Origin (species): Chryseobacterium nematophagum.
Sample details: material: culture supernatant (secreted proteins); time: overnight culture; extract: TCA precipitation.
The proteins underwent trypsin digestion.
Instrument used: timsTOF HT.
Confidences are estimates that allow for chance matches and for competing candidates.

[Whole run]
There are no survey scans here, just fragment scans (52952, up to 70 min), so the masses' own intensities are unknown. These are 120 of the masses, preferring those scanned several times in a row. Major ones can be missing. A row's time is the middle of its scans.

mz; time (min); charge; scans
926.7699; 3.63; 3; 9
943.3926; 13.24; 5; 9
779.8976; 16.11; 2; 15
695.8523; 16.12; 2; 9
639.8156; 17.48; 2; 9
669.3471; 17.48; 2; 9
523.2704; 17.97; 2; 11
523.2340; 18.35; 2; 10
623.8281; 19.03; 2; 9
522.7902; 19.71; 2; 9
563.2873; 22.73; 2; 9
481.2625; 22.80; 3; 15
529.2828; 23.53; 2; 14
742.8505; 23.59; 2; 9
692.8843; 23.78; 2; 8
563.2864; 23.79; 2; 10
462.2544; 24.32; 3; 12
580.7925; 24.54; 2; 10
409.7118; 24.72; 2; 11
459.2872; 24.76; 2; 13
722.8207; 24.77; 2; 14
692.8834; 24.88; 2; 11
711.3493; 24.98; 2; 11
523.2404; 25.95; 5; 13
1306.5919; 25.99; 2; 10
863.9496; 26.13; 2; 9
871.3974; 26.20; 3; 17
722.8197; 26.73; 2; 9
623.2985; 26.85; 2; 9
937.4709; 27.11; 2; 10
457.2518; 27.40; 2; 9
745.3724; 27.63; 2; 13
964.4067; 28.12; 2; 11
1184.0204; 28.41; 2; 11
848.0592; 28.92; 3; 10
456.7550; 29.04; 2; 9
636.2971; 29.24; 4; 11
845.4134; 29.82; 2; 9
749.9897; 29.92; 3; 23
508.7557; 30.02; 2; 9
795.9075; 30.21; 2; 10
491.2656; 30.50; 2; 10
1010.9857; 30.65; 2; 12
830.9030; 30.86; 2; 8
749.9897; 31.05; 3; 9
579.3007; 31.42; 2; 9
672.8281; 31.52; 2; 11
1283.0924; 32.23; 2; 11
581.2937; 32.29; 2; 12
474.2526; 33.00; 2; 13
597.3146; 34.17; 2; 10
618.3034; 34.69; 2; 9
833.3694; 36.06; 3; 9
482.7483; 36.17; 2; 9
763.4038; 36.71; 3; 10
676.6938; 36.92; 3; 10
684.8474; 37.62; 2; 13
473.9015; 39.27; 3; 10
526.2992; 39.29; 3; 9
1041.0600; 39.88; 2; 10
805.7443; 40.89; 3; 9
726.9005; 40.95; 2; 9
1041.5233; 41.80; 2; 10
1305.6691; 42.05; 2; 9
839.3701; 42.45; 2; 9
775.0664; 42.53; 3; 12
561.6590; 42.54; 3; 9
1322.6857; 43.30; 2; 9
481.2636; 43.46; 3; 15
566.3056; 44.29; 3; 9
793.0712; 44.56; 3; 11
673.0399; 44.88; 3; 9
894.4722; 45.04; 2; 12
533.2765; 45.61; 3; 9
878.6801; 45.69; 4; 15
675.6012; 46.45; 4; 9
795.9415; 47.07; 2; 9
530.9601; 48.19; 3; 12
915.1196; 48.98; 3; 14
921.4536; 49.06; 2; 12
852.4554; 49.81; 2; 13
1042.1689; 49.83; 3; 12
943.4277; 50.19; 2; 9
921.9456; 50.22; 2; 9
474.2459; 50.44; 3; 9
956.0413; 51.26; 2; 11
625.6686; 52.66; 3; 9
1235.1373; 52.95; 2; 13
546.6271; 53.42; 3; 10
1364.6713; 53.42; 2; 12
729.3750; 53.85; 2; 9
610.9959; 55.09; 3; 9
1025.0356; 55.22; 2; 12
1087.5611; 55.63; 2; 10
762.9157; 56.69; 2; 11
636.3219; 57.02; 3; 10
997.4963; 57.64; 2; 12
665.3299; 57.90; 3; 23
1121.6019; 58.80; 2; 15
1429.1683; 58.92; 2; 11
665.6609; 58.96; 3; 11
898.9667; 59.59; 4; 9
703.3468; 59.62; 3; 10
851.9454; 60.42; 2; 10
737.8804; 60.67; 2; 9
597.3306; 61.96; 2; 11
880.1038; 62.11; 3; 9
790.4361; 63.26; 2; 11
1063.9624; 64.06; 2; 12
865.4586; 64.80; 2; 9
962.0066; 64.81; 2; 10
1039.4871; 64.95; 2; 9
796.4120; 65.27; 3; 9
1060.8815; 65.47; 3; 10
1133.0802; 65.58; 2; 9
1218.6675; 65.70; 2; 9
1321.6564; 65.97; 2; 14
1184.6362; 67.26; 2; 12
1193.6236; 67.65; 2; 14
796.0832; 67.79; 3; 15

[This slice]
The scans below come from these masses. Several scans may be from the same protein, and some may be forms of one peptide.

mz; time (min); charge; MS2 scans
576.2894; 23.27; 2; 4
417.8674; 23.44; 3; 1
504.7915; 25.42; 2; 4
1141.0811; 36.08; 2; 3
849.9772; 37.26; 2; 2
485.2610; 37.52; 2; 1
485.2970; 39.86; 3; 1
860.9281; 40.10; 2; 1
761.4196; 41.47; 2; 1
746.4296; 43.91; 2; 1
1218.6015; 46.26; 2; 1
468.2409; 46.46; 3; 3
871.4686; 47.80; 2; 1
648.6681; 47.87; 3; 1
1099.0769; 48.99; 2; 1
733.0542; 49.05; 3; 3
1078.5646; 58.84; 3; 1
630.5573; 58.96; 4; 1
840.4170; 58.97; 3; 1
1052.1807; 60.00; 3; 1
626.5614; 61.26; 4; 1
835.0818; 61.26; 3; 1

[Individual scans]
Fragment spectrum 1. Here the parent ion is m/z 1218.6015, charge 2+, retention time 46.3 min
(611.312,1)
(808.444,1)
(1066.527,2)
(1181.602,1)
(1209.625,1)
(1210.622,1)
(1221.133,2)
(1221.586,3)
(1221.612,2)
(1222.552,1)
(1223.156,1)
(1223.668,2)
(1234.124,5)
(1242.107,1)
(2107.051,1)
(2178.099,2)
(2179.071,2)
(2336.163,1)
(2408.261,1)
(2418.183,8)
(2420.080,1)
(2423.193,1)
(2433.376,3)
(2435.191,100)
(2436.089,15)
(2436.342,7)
Explained peaks: 2179.071 (y22), 808.444 (b8), 1181.602 (b12)
Suggested sequence: EQLGPALVSQASSQFGESESGISK
Estimated confidence: 60%
Other possibilities: none close
From: DUF937 domain-containing protein (D1631_13205, A0A3M7TJI8), if the peptide is right

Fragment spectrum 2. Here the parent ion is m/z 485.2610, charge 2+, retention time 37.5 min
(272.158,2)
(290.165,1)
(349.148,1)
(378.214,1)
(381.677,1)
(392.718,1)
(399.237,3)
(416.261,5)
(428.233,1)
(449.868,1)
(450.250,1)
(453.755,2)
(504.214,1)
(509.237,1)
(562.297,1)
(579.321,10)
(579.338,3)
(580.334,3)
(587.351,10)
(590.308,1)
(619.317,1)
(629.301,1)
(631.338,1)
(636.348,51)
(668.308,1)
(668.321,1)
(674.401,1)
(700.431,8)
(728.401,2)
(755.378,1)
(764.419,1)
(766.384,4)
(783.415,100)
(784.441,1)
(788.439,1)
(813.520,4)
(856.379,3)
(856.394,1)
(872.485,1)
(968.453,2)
Explained peaks: 416.261 (y3), 579.321 (y4), 290.165 (y4++), 636.348 (y5), 783.415 (y6), 399.237 (y3-NH3), 562.297 (y4-NH3), 619.317 (y5-NH3), 766.384 (y6-NH3), 349.148 (int. GYQ)
Suggested sequence: SVFGYQLR
Estimated confidence: 99%
Other possibilities: none close
From: Thymidylate synthase (thyA, A0A3M7L9M7)

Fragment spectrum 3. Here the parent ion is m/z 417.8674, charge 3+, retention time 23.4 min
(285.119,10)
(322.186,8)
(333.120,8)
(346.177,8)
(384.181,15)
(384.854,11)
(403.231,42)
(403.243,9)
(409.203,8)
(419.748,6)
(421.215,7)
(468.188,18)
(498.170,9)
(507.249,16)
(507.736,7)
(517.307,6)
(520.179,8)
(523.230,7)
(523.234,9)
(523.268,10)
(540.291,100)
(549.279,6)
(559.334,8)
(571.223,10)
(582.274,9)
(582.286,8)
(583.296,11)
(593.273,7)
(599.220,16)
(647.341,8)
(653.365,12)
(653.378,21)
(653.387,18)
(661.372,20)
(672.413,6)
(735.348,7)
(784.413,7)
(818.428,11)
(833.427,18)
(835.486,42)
Explained peaks: 403.231 (y3), 540.291 (y4), 653.378 (y5), 784.413 (y6), 421.215 (y7++), 507.249 (y9++), 468.188 (b5), 599.220 (b6), 523.268 (y4-NH3)
Suggested sequence: THGDGMIHIDR
Estimated confidence: 99%
Other possibilities: none close
From: Acetyl-CoA hydrolase/transferase family protein (D1631_15120, A0A3M7THZ5)

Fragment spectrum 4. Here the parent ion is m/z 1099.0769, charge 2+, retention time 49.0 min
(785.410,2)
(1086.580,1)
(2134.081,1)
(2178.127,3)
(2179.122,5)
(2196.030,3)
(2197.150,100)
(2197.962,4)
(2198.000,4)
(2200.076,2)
Explained peaks: 785.410 (b7), 2197.150 (parent)
Suggested sequence: VVDQITEVIDQIQKNPDSR
Estimated confidence: 60%
Other possibilities: none close
From: Thymidylate synthase (thyA, A0A3M7L9M7), if the peptide is right

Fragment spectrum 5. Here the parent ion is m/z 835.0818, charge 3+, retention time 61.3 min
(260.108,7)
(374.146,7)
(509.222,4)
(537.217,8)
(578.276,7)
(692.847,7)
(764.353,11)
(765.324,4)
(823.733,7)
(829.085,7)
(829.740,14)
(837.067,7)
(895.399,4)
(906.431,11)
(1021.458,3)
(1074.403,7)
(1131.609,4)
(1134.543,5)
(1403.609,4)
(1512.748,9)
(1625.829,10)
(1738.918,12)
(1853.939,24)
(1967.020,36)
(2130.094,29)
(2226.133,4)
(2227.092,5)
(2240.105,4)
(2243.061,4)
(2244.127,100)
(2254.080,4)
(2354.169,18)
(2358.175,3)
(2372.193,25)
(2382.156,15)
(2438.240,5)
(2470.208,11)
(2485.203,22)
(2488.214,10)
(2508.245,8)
Explained peaks: 906.431 (y8), 1021.458 (y9), 1134.543 (y10), 692.847 (y12++), 1512.748 (y13), 1625.829 (y14), 1738.918 (y15), 1853.939 (y16), 1967.020 (y17), 2130.094 (y18), 2244.127 (y19), 2372.193 (y20), 260.108 (b2), 537.217 (b4), 765.324 (b6), 2226.133 (y19-H2O), 2227.092 (y19-NH3), 2354.169 (y20-H2O), 509.222 (a4), 829.085 (parent-H2O+++)
Suggested sequence: MQNYLDLLQHIIDNGTDKTDR
Estimated confidence: 99%
Other possibilities: none close
From: Thymidylate synthase (thyA, A0A3M7L9M7)

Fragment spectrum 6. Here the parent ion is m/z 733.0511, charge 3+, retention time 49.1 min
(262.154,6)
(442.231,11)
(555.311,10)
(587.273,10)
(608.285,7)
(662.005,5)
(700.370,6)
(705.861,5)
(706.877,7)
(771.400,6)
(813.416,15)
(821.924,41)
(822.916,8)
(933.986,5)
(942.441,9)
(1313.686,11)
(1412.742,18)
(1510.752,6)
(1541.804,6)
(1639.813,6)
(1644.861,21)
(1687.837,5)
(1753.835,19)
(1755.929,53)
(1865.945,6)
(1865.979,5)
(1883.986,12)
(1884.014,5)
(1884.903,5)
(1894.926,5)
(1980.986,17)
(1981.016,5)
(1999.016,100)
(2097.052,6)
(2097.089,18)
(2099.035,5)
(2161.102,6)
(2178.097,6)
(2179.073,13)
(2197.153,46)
Explained peaks: 262.154 (y2), 1313.686 (y11), 1412.742 (y12), 706.877 (y12++), 1541.804 (y13), 771.400 (y13++), 821.924 (y14++), 1755.929 (y15), 1883.986 (y16), 1999.016 (y17), 442.231 (b4), 555.311 (b5), 813.416 (y14-NH3++), 1865.979 (y16-H2O), 933.986 (y16-NH3++), 1980.986 (y17-H2O), 2197.153 (parent)
Suggested sequence: VVDQITEVIDQIQKNPDSR
Estimated confidence: 90%
Other possibilities: none close
From: Thymidylate synthase (thyA, A0A3M7L9M7)

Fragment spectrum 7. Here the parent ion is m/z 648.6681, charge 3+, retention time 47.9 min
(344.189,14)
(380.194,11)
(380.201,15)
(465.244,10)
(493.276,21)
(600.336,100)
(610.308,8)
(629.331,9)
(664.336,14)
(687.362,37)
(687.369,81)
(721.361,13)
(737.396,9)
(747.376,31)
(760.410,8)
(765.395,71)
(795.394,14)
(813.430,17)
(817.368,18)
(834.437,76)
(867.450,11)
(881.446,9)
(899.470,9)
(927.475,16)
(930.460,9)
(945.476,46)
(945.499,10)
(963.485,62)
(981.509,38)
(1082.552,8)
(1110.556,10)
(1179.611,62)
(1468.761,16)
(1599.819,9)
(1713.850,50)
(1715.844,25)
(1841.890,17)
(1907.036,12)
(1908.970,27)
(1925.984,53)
Explained peaks: 600.336 (y5), 687.369 (y6), 344.189 (y6++), 834.437 (y7), 981.509 (y8), 1082.552 (y9), 1179.611 (y10), 380.194 (b3), 493.276 (b4), 664.336 (b7), 765.395 (b8), 963.485 (b10), 1110.556 (b11), 721.361 (b14++), 899.470 (y17-NH3++), 747.376 (b8-H2O), 945.476 (b10-H2O), 737.396 (a8)
Suggested sequence: ELHLGGGTPTFFSPENLK
Estimated confidence: 99%
Other possibilities: none close
From: Coproporphyrinogen-III oxidase (hemN, A0A3M7LB87)

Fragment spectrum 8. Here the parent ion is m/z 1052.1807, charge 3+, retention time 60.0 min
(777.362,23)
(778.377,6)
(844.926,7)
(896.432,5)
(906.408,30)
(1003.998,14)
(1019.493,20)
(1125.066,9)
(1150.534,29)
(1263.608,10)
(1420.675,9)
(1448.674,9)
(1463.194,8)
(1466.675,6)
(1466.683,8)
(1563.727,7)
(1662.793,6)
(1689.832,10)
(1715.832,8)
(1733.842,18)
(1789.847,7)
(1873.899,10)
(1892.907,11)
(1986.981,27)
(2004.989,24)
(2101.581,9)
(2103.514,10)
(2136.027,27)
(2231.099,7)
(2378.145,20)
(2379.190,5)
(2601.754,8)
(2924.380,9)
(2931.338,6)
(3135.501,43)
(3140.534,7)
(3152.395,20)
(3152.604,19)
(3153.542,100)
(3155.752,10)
Explained peaks: 777.362 (y7), 906.408 (y8), 1019.493 (y9), 1150.534 (y10), 1263.608 (y11), 844.926 (y16++), 1466.675 (b13), 1563.727 (b14), 1662.793 (b15), 1733.842 (b16), 2004.989 (b19), 2136.027 (b20), 1125.066 (b21++), 2378.145 (b22), 1448.674 (b13-H2O), 1715.832 (b16-H2O), 1873.899 (b18-H2O), 1986.981 (b19-H2O), 2231.099 (b21-H2O)
Suggested sequence: LMDYGFHAPTVSFPVAGTLMIEPTESESK
Estimated confidence: 90%
Other possibilities: none close
From: glycine dehydrogenase (aminomethyl-transferring) (gcvP, A0A3M7TGG4)

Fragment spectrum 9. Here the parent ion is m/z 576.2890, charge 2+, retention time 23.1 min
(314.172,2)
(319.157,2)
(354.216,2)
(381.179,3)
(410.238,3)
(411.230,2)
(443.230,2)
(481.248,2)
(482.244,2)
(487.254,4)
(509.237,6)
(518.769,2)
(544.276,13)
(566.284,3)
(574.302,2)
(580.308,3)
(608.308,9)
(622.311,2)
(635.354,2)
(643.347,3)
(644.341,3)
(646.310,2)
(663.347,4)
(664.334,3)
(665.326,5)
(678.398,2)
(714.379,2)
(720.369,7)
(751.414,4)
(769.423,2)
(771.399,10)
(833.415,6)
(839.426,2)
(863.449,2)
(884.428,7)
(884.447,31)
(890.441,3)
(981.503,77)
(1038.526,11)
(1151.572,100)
Explained peaks: none
Suggested sequence: no reliable match

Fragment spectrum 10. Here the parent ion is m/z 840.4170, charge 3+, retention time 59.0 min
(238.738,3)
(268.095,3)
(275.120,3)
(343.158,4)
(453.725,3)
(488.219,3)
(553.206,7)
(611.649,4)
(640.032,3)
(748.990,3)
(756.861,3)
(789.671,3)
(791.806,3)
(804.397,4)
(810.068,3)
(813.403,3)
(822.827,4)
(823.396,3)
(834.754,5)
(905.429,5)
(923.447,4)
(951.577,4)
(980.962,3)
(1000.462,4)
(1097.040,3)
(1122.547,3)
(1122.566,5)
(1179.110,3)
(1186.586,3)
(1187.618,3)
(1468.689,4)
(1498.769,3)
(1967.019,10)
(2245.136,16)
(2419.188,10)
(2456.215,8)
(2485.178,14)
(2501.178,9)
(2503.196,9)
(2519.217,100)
Explained peaks: 453.725 (y8++), 756.861 (y13++), 813.403 (y14++), 1967.019 (y17), 1122.566 (y19++), 1186.586 (y20++), 553.206 (b4), 1498.769 (b12), 804.397 (y14-H2O++), 2519.217 (parent)
Suggested sequence: M(ox)QNYLDLLQHIIDNGTDKTDR
Estimated confidence: 90%
Other possibilities: none close
From: Thymidylate synthase (thyA, A0A3M7L9M7)

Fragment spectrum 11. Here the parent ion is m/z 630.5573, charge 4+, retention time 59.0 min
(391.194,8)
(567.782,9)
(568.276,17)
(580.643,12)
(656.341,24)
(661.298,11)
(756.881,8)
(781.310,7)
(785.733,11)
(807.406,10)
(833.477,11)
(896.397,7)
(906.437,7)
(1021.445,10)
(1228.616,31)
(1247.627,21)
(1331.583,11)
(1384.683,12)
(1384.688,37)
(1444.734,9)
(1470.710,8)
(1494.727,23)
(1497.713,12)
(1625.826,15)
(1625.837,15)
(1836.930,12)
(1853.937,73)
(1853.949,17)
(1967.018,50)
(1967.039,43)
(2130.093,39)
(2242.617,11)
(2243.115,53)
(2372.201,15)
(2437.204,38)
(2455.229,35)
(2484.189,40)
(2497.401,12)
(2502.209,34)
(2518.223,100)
Against scan 5, the neutral mass is about 15.98 Da heavier. Recurring here: that scan's y8, y9, y14, y16, y17, y18 and y20. Moved by the same mass: scan 5's b6 to 781.310.
Explained peaks: 391.194 (y3), 906.437 (y8), 1021.445 (y9), 567.782 (y10++), 1247.627 (y11), 1384.683 (y12), 756.881 (y13++), 1625.826 (y14), 1853.937 (y16), 1967.018 (y17), 656.341 (y17+++), 2130.093 (y18), 2372.201 (y20), 781.310 (b6), 807.406 (b13++), 1494.727 (y13-H2O), 1836.930 (y16-NH3)
Suggested sequence: M(ox)QNYLDLLQHIIDNGTDKTDR
Estimated confidence: 90%
Other possibilities: none close
From: Thymidylate synthase (thyA, A0A3M7L9M7)

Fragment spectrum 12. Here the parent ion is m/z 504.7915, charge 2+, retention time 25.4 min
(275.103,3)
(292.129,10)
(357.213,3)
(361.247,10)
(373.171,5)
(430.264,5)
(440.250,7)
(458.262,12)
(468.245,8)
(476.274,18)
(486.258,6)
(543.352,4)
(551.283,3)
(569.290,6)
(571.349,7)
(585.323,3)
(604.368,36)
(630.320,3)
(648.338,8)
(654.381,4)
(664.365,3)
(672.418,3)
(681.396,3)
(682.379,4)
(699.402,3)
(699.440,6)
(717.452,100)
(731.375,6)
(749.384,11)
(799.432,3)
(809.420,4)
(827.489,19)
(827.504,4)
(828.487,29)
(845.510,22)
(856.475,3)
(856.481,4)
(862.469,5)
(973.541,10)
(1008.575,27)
Explained peaks: 476.274 (y4), 604.368 (y5), 717.452 (y6), 845.510 (y7), 292.129 (b2), 862.469 (b7), 458.262 (y4-H2O), 699.440 (y6-H2O), 827.504 (y7-H2O), 828.487 (y7-NH3), 275.103 (b2-NH3), 1008.575 (parent)
Suggested sequence: YQIKITDK
Estimated confidence: 99%
Other possibilities: none close
From: Coproporphyrinogen-III oxidase (hemN, A0A3M7LB87)

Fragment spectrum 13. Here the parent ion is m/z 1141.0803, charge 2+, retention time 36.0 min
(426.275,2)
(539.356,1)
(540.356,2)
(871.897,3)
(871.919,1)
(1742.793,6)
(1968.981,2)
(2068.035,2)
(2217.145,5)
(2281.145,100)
Explained peaks: 1742.793 (y18), 871.897 (y18++), 1968.981 (y20), 2068.035 (y21), 426.275 (b4), 539.356 (b5), 2281.145 (parent)
Suggested sequence: NVVLIPQSAHGTNPASAAM(ox)AGMK
Estimated confidence: 30%
Other possibilities: NVVLIPQSAHGTNPASAAMAGM(ox)K - 30%
Too few site-determining ions to place the modification firmly.
From: glycine dehydrogenase (aminomethyl-transferring) (gcvP, A0A3M7TGG4), if the peptide is right

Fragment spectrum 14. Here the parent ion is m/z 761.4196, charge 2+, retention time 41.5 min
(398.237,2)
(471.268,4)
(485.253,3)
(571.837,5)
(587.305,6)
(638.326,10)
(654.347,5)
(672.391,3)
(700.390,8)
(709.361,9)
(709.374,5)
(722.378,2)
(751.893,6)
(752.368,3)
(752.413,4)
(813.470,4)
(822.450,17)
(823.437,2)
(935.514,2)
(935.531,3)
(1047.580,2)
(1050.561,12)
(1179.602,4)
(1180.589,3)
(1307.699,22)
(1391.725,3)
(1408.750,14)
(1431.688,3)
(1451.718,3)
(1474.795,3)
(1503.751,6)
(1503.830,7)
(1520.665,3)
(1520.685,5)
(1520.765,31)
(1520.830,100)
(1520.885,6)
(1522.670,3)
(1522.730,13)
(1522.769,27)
Explained peaks: 638.326 (y5), 709.361 (y6), 822.450 (y7), 935.531 (y8), 1050.561 (y9), 1179.602 (y10), 1307.699 (y11), 654.347 (y11++), 1408.750 (y12), 587.305 (b5), 700.390 (b6), 813.470 (b7), 1047.580 (b9), 1391.725 (y12-NH3), 398.237 (b7-H2O++), 672.391 (a6), 752.413 (parent-H2O++)
Suggested sequence: ITKEDILAYVSNR
Estimated confidence: 99%
Other possibilities: none close
From: Dihydrolipoamide acetyltransferase component of pyruvate dehydrogenase complex (D1632_11965, A0A3M7L6W7)

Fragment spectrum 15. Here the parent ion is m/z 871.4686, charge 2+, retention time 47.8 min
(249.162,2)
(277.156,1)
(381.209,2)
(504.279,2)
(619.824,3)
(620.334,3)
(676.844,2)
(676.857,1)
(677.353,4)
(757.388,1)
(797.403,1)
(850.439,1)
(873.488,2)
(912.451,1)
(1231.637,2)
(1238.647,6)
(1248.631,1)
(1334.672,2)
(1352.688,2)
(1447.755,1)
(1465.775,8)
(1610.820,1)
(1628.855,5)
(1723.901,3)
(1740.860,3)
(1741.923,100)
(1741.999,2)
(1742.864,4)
Explained peaks: 381.209 (y3), 912.451 (y8), 1238.647 (y11), 619.824 (y11++), 1352.688 (y12), 676.844 (y12++), 1465.775 (y13), 1628.855 (y14), 277.156 (b2), 504.279 (b4), 1248.631 (b11), 1334.672 (y12-H2O), 1447.755 (y13-H2O), 1610.820 (y14-H2O), 249.162 (a2), 1741.923 (parent)
Suggested sequence: IYLNPTKDAMTIFSK
Estimated confidence: 99%
Other possibilities: none close
From: T9SS C-terminal target domain-containing protein (D1632_13610, A0A3M7L9H3)

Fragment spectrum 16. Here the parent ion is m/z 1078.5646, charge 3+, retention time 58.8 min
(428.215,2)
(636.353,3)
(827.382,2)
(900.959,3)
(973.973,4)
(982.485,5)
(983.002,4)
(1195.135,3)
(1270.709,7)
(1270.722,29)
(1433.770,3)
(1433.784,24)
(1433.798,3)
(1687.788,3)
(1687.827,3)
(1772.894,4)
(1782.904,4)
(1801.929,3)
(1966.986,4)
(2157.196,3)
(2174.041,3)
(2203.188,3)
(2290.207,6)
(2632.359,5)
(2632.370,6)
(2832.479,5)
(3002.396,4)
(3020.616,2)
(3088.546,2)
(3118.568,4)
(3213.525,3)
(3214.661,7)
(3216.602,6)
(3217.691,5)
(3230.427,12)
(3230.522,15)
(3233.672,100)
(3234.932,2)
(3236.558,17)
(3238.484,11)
Explained peaks: 1270.709 (y11), 1433.784 (y12), 2203.188 (y19), 2290.207 (y20), 1195.135 (y21++), 2632.359 (y23), 2832.479 (y25), 1687.827 (b16), 900.959 (b17++), 982.485 (b18++), 827.382 (b8-H2O), 1782.904 (b17-H2O), 973.973 (b18-NH3++), 3233.672 (parent)
Suggested sequence: SSNLSINEVSSKPENTIYPNPFTNILNIK
Estimated confidence: 90%
Other possibilities: none close
From: T9SS C-terminal target domain-containing protein (D1632_04240, A0A3M7LG79)

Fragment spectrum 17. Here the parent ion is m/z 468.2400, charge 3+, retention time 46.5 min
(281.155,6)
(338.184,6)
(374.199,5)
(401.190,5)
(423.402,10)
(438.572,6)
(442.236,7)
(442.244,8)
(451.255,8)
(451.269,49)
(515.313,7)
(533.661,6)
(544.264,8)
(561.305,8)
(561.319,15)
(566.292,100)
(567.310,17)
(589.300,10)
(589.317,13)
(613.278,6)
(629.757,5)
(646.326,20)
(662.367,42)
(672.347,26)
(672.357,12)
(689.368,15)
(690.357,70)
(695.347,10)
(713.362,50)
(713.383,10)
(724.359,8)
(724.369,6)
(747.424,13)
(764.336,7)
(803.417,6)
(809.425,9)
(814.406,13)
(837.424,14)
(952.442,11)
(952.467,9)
Explained peaks: none
Suggested sequence: no peptide assigned

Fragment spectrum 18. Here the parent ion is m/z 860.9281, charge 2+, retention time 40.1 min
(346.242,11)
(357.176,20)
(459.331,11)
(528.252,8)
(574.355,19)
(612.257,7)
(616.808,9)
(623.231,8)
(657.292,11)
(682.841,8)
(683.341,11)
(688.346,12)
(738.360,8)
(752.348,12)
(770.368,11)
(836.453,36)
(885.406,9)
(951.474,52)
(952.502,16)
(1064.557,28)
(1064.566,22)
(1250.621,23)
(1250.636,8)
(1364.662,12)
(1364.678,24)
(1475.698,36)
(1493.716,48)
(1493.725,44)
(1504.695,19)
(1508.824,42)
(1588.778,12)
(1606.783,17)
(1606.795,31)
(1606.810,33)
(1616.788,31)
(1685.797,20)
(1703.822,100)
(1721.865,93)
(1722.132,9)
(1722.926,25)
Explained peaks: 346.242 (y3), 459.331 (y4), 574.355 (y5), 836.453 (y7), 951.474 (y8), 1064.566 (y9), 1250.621 (y11), 1364.662 (y12), 682.841 (y12++), 1493.716 (y13), 1606.795 (y14), 357.176 (b3), 528.252 (b5), 657.292 (b6), 770.368 (b7), 885.406 (b8), 752.348 (b13++), 616.808 (y11-H2O++), 1475.698 (y13-H2O), 738.360 (y13-H2O++), 1588.778 (y14-H2O), 683.341 (y12++ M+1)
Suggested sequence: NLENGEIDFDDLKAK
Estimated confidence: 99%
Other possibilities: none close
From: glycine dehydrogenase (aminomethyl-transferring) (gcvP, A0A3M7TGG4)

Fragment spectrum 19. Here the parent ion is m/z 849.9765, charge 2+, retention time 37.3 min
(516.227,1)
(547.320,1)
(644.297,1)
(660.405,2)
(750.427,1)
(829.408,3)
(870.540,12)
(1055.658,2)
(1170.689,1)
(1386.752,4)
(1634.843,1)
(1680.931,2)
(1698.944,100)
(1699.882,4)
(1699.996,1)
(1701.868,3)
Explained peaks: 547.320 (y5), 660.405 (y6), 870.540 (y8), 1055.658 (y10), 1170.689 (y11), 1386.752 (y13), 750.427 (y14++), 829.408 (b9), 1698.944 (parent)
Suggested sequence: GAALSEDGKPIIAITSR
Estimated confidence: 90%
Other possibilities: none close
From: Acetyl-CoA hydrolase/transferase family protein (D1631_15120, A0A3M7THZ5)

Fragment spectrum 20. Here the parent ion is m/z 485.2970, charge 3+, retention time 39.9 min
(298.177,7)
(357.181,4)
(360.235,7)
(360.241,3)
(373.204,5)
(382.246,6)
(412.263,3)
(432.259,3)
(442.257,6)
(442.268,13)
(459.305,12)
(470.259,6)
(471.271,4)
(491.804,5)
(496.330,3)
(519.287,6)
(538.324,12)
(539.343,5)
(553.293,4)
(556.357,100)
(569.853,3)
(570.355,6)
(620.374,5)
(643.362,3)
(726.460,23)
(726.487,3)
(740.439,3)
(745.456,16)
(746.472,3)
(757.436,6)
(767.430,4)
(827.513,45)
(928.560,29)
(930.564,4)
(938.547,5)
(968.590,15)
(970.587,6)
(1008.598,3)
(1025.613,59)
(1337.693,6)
Explained peaks: 360.235 (y3), 459.305 (y4), 556.357 (y5), 726.460 (y7), 827.513 (y8), 928.560 (y9), 1025.613 (y10), 569.853 (y11++), 620.374 (y12++), 1008.598 (y10-NH3), 298.177 (b3-H2O), 767.430 (b8-H2O), 382.246 (int. PVGK), 470.259 (int. PTTGI)
Suggested sequence: TLTLPTTGIPVGKR
Estimated confidence: 99%
Other possibilities: none close
From: Uncharacterized protein (D1632_15990, A0A3M7LA20)

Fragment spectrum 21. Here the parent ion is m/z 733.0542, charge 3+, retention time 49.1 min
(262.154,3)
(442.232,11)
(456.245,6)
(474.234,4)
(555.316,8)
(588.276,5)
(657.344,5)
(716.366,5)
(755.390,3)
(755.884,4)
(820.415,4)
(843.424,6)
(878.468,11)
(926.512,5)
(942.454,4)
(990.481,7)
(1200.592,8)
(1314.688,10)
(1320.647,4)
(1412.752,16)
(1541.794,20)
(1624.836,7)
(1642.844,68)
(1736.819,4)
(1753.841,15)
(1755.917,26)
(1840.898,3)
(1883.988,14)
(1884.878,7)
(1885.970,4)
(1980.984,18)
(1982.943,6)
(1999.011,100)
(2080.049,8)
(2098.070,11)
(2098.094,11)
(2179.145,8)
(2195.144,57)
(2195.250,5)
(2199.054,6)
Same precursor as scan 6 and at about the same time. Recurring here: scan 6's b4, b5, y2, y12, y13, y15, y16 and y17.
Explained peaks: 262.154 (y2), 474.234 (y4), 588.276 (y5), 716.366 (y6), 1200.592 (y10), 657.344 (y11++), 1412.752 (y12), 1541.794 (y13), 1642.844 (y14), 1755.917 (y15), 878.468 (y15++), 1883.988 (y16), 1999.011 (y17), 2098.070 (y18), 442.232 (b4), 555.316 (b5), 1624.836 (y14-H2O), 1980.984 (y17-H2O), 2080.049 (y18-H2O), 456.245 (int. VDQI)
Suggested sequence: VVDQITEVIDQIQKNPDSR
Estimated confidence: 99%
Other possibilities: none close
From: Thymidylate synthase (thyA, A0A3M7L9M7)

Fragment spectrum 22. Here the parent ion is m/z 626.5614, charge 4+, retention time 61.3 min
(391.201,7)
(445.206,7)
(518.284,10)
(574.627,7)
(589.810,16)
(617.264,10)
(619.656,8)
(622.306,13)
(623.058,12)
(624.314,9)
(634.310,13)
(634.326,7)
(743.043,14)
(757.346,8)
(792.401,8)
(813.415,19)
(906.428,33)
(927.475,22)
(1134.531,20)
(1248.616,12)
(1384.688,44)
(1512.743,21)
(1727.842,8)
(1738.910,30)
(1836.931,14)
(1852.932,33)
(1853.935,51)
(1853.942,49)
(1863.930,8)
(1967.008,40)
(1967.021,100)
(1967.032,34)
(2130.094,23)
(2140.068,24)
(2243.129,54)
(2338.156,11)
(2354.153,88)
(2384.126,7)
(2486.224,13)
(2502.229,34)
The same neutral mass as scan 5, in a different charge state and at about the same time. Shared peaks include scan 5's y8, y10, y13, y15, y16, y17 and y18.
Explained peaks: 391.201 (y3), 634.310 (y5), 906.428 (y8), 1134.531 (y10), 624.314 (y11++), 1384.688 (y12), 1512.743 (y13), 813.415 (y14++), 1738.910 (y15), 1853.935 (y16), 927.475 (y16++), 1967.021 (y17), 2130.094 (y18), 445.206 (y8-NH3++), 1836.931 (y16-NH3), 2354.153 (y20-H2O), 622.306 (parent-NH3++++)
Suggested sequence: MQNYLDLLQHIIDNGTDKTDR
Estimated confidence: 99%
Other possibilities: none close
From: Thymidylate synthase (thyA, A0A3M7L9M7)

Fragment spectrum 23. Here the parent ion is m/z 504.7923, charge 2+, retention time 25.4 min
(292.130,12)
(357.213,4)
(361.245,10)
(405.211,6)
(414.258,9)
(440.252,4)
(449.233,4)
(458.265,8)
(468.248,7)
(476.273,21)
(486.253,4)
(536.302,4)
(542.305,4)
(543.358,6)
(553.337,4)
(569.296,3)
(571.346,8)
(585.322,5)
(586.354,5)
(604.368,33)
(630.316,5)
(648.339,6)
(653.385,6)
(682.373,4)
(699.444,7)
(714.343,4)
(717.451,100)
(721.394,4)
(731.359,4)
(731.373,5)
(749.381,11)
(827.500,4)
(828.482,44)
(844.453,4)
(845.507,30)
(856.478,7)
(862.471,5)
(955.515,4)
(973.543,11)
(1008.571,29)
The same precursor as scan 12 and at about the same time. Shared peaks include that scan's b2, b7, y4, y5, y6 and y7.
Explained peaks: 476.273 (y4), 604.368 (y5), 717.451 (y6), 845.507 (y7), 292.130 (b2), 405.211 (b3), 862.471 (b7), 458.265 (y4-H2O), 586.354 (y5-H2O), 699.444 (y6-H2O), 827.500 (y7-H2O), 828.482 (y7-NH3), 414.258 (y7-H2O++), 844.453 (b7-H2O), 1008.571 (parent)
Suggested sequence: YQIKITDK
Estimated confidence: 99%
Other possibilities: none close
From: Coproporphyrinogen-III oxidase (hemN, A0A3M7LB87)

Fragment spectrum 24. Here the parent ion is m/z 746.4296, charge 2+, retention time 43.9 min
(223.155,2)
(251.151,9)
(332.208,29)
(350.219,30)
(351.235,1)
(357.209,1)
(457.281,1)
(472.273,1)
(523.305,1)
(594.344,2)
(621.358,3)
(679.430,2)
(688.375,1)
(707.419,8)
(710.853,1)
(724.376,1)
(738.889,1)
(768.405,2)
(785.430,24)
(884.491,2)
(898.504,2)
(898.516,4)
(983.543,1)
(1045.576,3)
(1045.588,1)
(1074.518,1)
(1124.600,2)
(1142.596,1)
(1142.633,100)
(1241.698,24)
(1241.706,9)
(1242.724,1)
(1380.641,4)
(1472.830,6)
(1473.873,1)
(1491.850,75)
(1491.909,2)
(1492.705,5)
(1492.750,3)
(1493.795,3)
Explained peaks: 688.375 (y6), 785.430 (y7), 898.516 (y8), 1045.576 (y9), 1142.633 (y10), 1241.698 (y11), 621.358 (y11++), 251.151 (b2), 350.219 (b3), 594.344 (b5), 707.419 (b6), 768.405 (y7-NH3), 1124.600 (y10-H2O), 332.208 (b3-H2O), 223.155 (a2), 679.430 (a6), 1491.850 (parent), 457.281 (int. LVPF)
Suggested sequence: HLVPFLPTNANIR
Estimated confidence: 99%
Other possibilities: none close
From: glycine dehydrogenase (aminomethyl-transferring) (gcvP, A0A3M7TGG4)

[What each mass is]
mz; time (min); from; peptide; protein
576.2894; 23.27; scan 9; no label; -
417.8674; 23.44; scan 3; THGDGMIHIDR; Acetyl-CoA hydrolase/transferase family protein (A0A3M7THZ5)
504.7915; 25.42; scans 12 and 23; YQIKITDK; hemN
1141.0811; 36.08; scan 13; NVVLIPQSAHGTNPASAAM(ox)AGMK (only a guess); gcvP, if the peptide is right
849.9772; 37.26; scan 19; GAALSEDGKPIIAITSR; Acetyl-CoA hydrolase/transferase family protein (A0A3M7THZ5)
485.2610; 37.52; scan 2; SVFGYQLR; thyA
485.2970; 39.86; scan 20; TLTLPTTGIPVGKR; Uncharacterized protein (A0A3M7LA20)
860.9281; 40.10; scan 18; NLENGEIDFDDLKAK; gcvP
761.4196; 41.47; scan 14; ITKEDILAYVSNR; Dihydrolipoamide acetyltransferase component of pyruvate dehydrogenase complex (A0A3M7L6W7)
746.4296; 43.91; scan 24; HLVPFLPTNANIR; gcvP
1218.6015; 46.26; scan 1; EQLGPALVSQASSQFGESESGISK (uncertain); DUF937 domain-containing protein (A0A3M7TJI8), if the peptide is right
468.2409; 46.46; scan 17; no label; -
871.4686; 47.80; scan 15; IYLNPTKDAMTIFSK; T9SS C-terminal target domain-containing protein (A0A3M7L9H3)
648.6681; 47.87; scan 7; ELHLGGGTPTFFSPENLK; hemN
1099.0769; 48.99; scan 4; VVDQITEVIDQIQKNPDSR (uncertain); thyA, if the peptide is right
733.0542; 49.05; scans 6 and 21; VVDQITEVIDQIQKNPDSR; thyA
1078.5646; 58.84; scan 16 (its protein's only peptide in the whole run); SSNLSINEVSSKPENTIYPNPFTNILNIK; T9SS C-terminal target domain-containing protein (A0A3M7LG79) (rests on one peptide)
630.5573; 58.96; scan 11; M(ox)QNYLDLLQHIIDNGTDKTDR; thyA
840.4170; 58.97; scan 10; M(ox)QNYLDLLQHIIDNGTDKTDR; thyA
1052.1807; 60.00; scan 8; LMDYGFHAPTVSFPVAGTLMIEPTESESK; gcvP
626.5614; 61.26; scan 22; MQNYLDLLQHIIDNGTDKTDR; thyA
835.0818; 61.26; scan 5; MQNYLDLLQHIIDNGTDKTDR; thyA

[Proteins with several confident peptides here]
- Scans 2, 5, 6, 10, 11, 21 and 22: 3 peptides of Thymidylate synthase (thyA, A0A3M7L9M7). These scans cover residues 1-21, 28-35 and 108-126 of its 264 residues. Scan 4 may belong here too.
- Scans 3 and 19: 2 peptides of Acetyl-CoA hydrolase/transferase family protein (D1631_15120, A0A3M7THZ5). These scans cover residues 155-165 and 337-353 of its 425 residues.
- Scans 7, 12 and 23: 2 peptides of Coproporphyrinogen-III oxidase (hemN, A0A3M7LB87). These scans cover residues 106-123 and 415-422 of its 452 residues.
- Scans 8, 18 and 24: 3 peptides of glycine dehydrogenase (aminomethyl-transferring) (gcvP, A0A3M7TGG4). These scans cover residues 618-632, 723-735 and 829-857 of its 952 residues. Scan 13 may belong here too.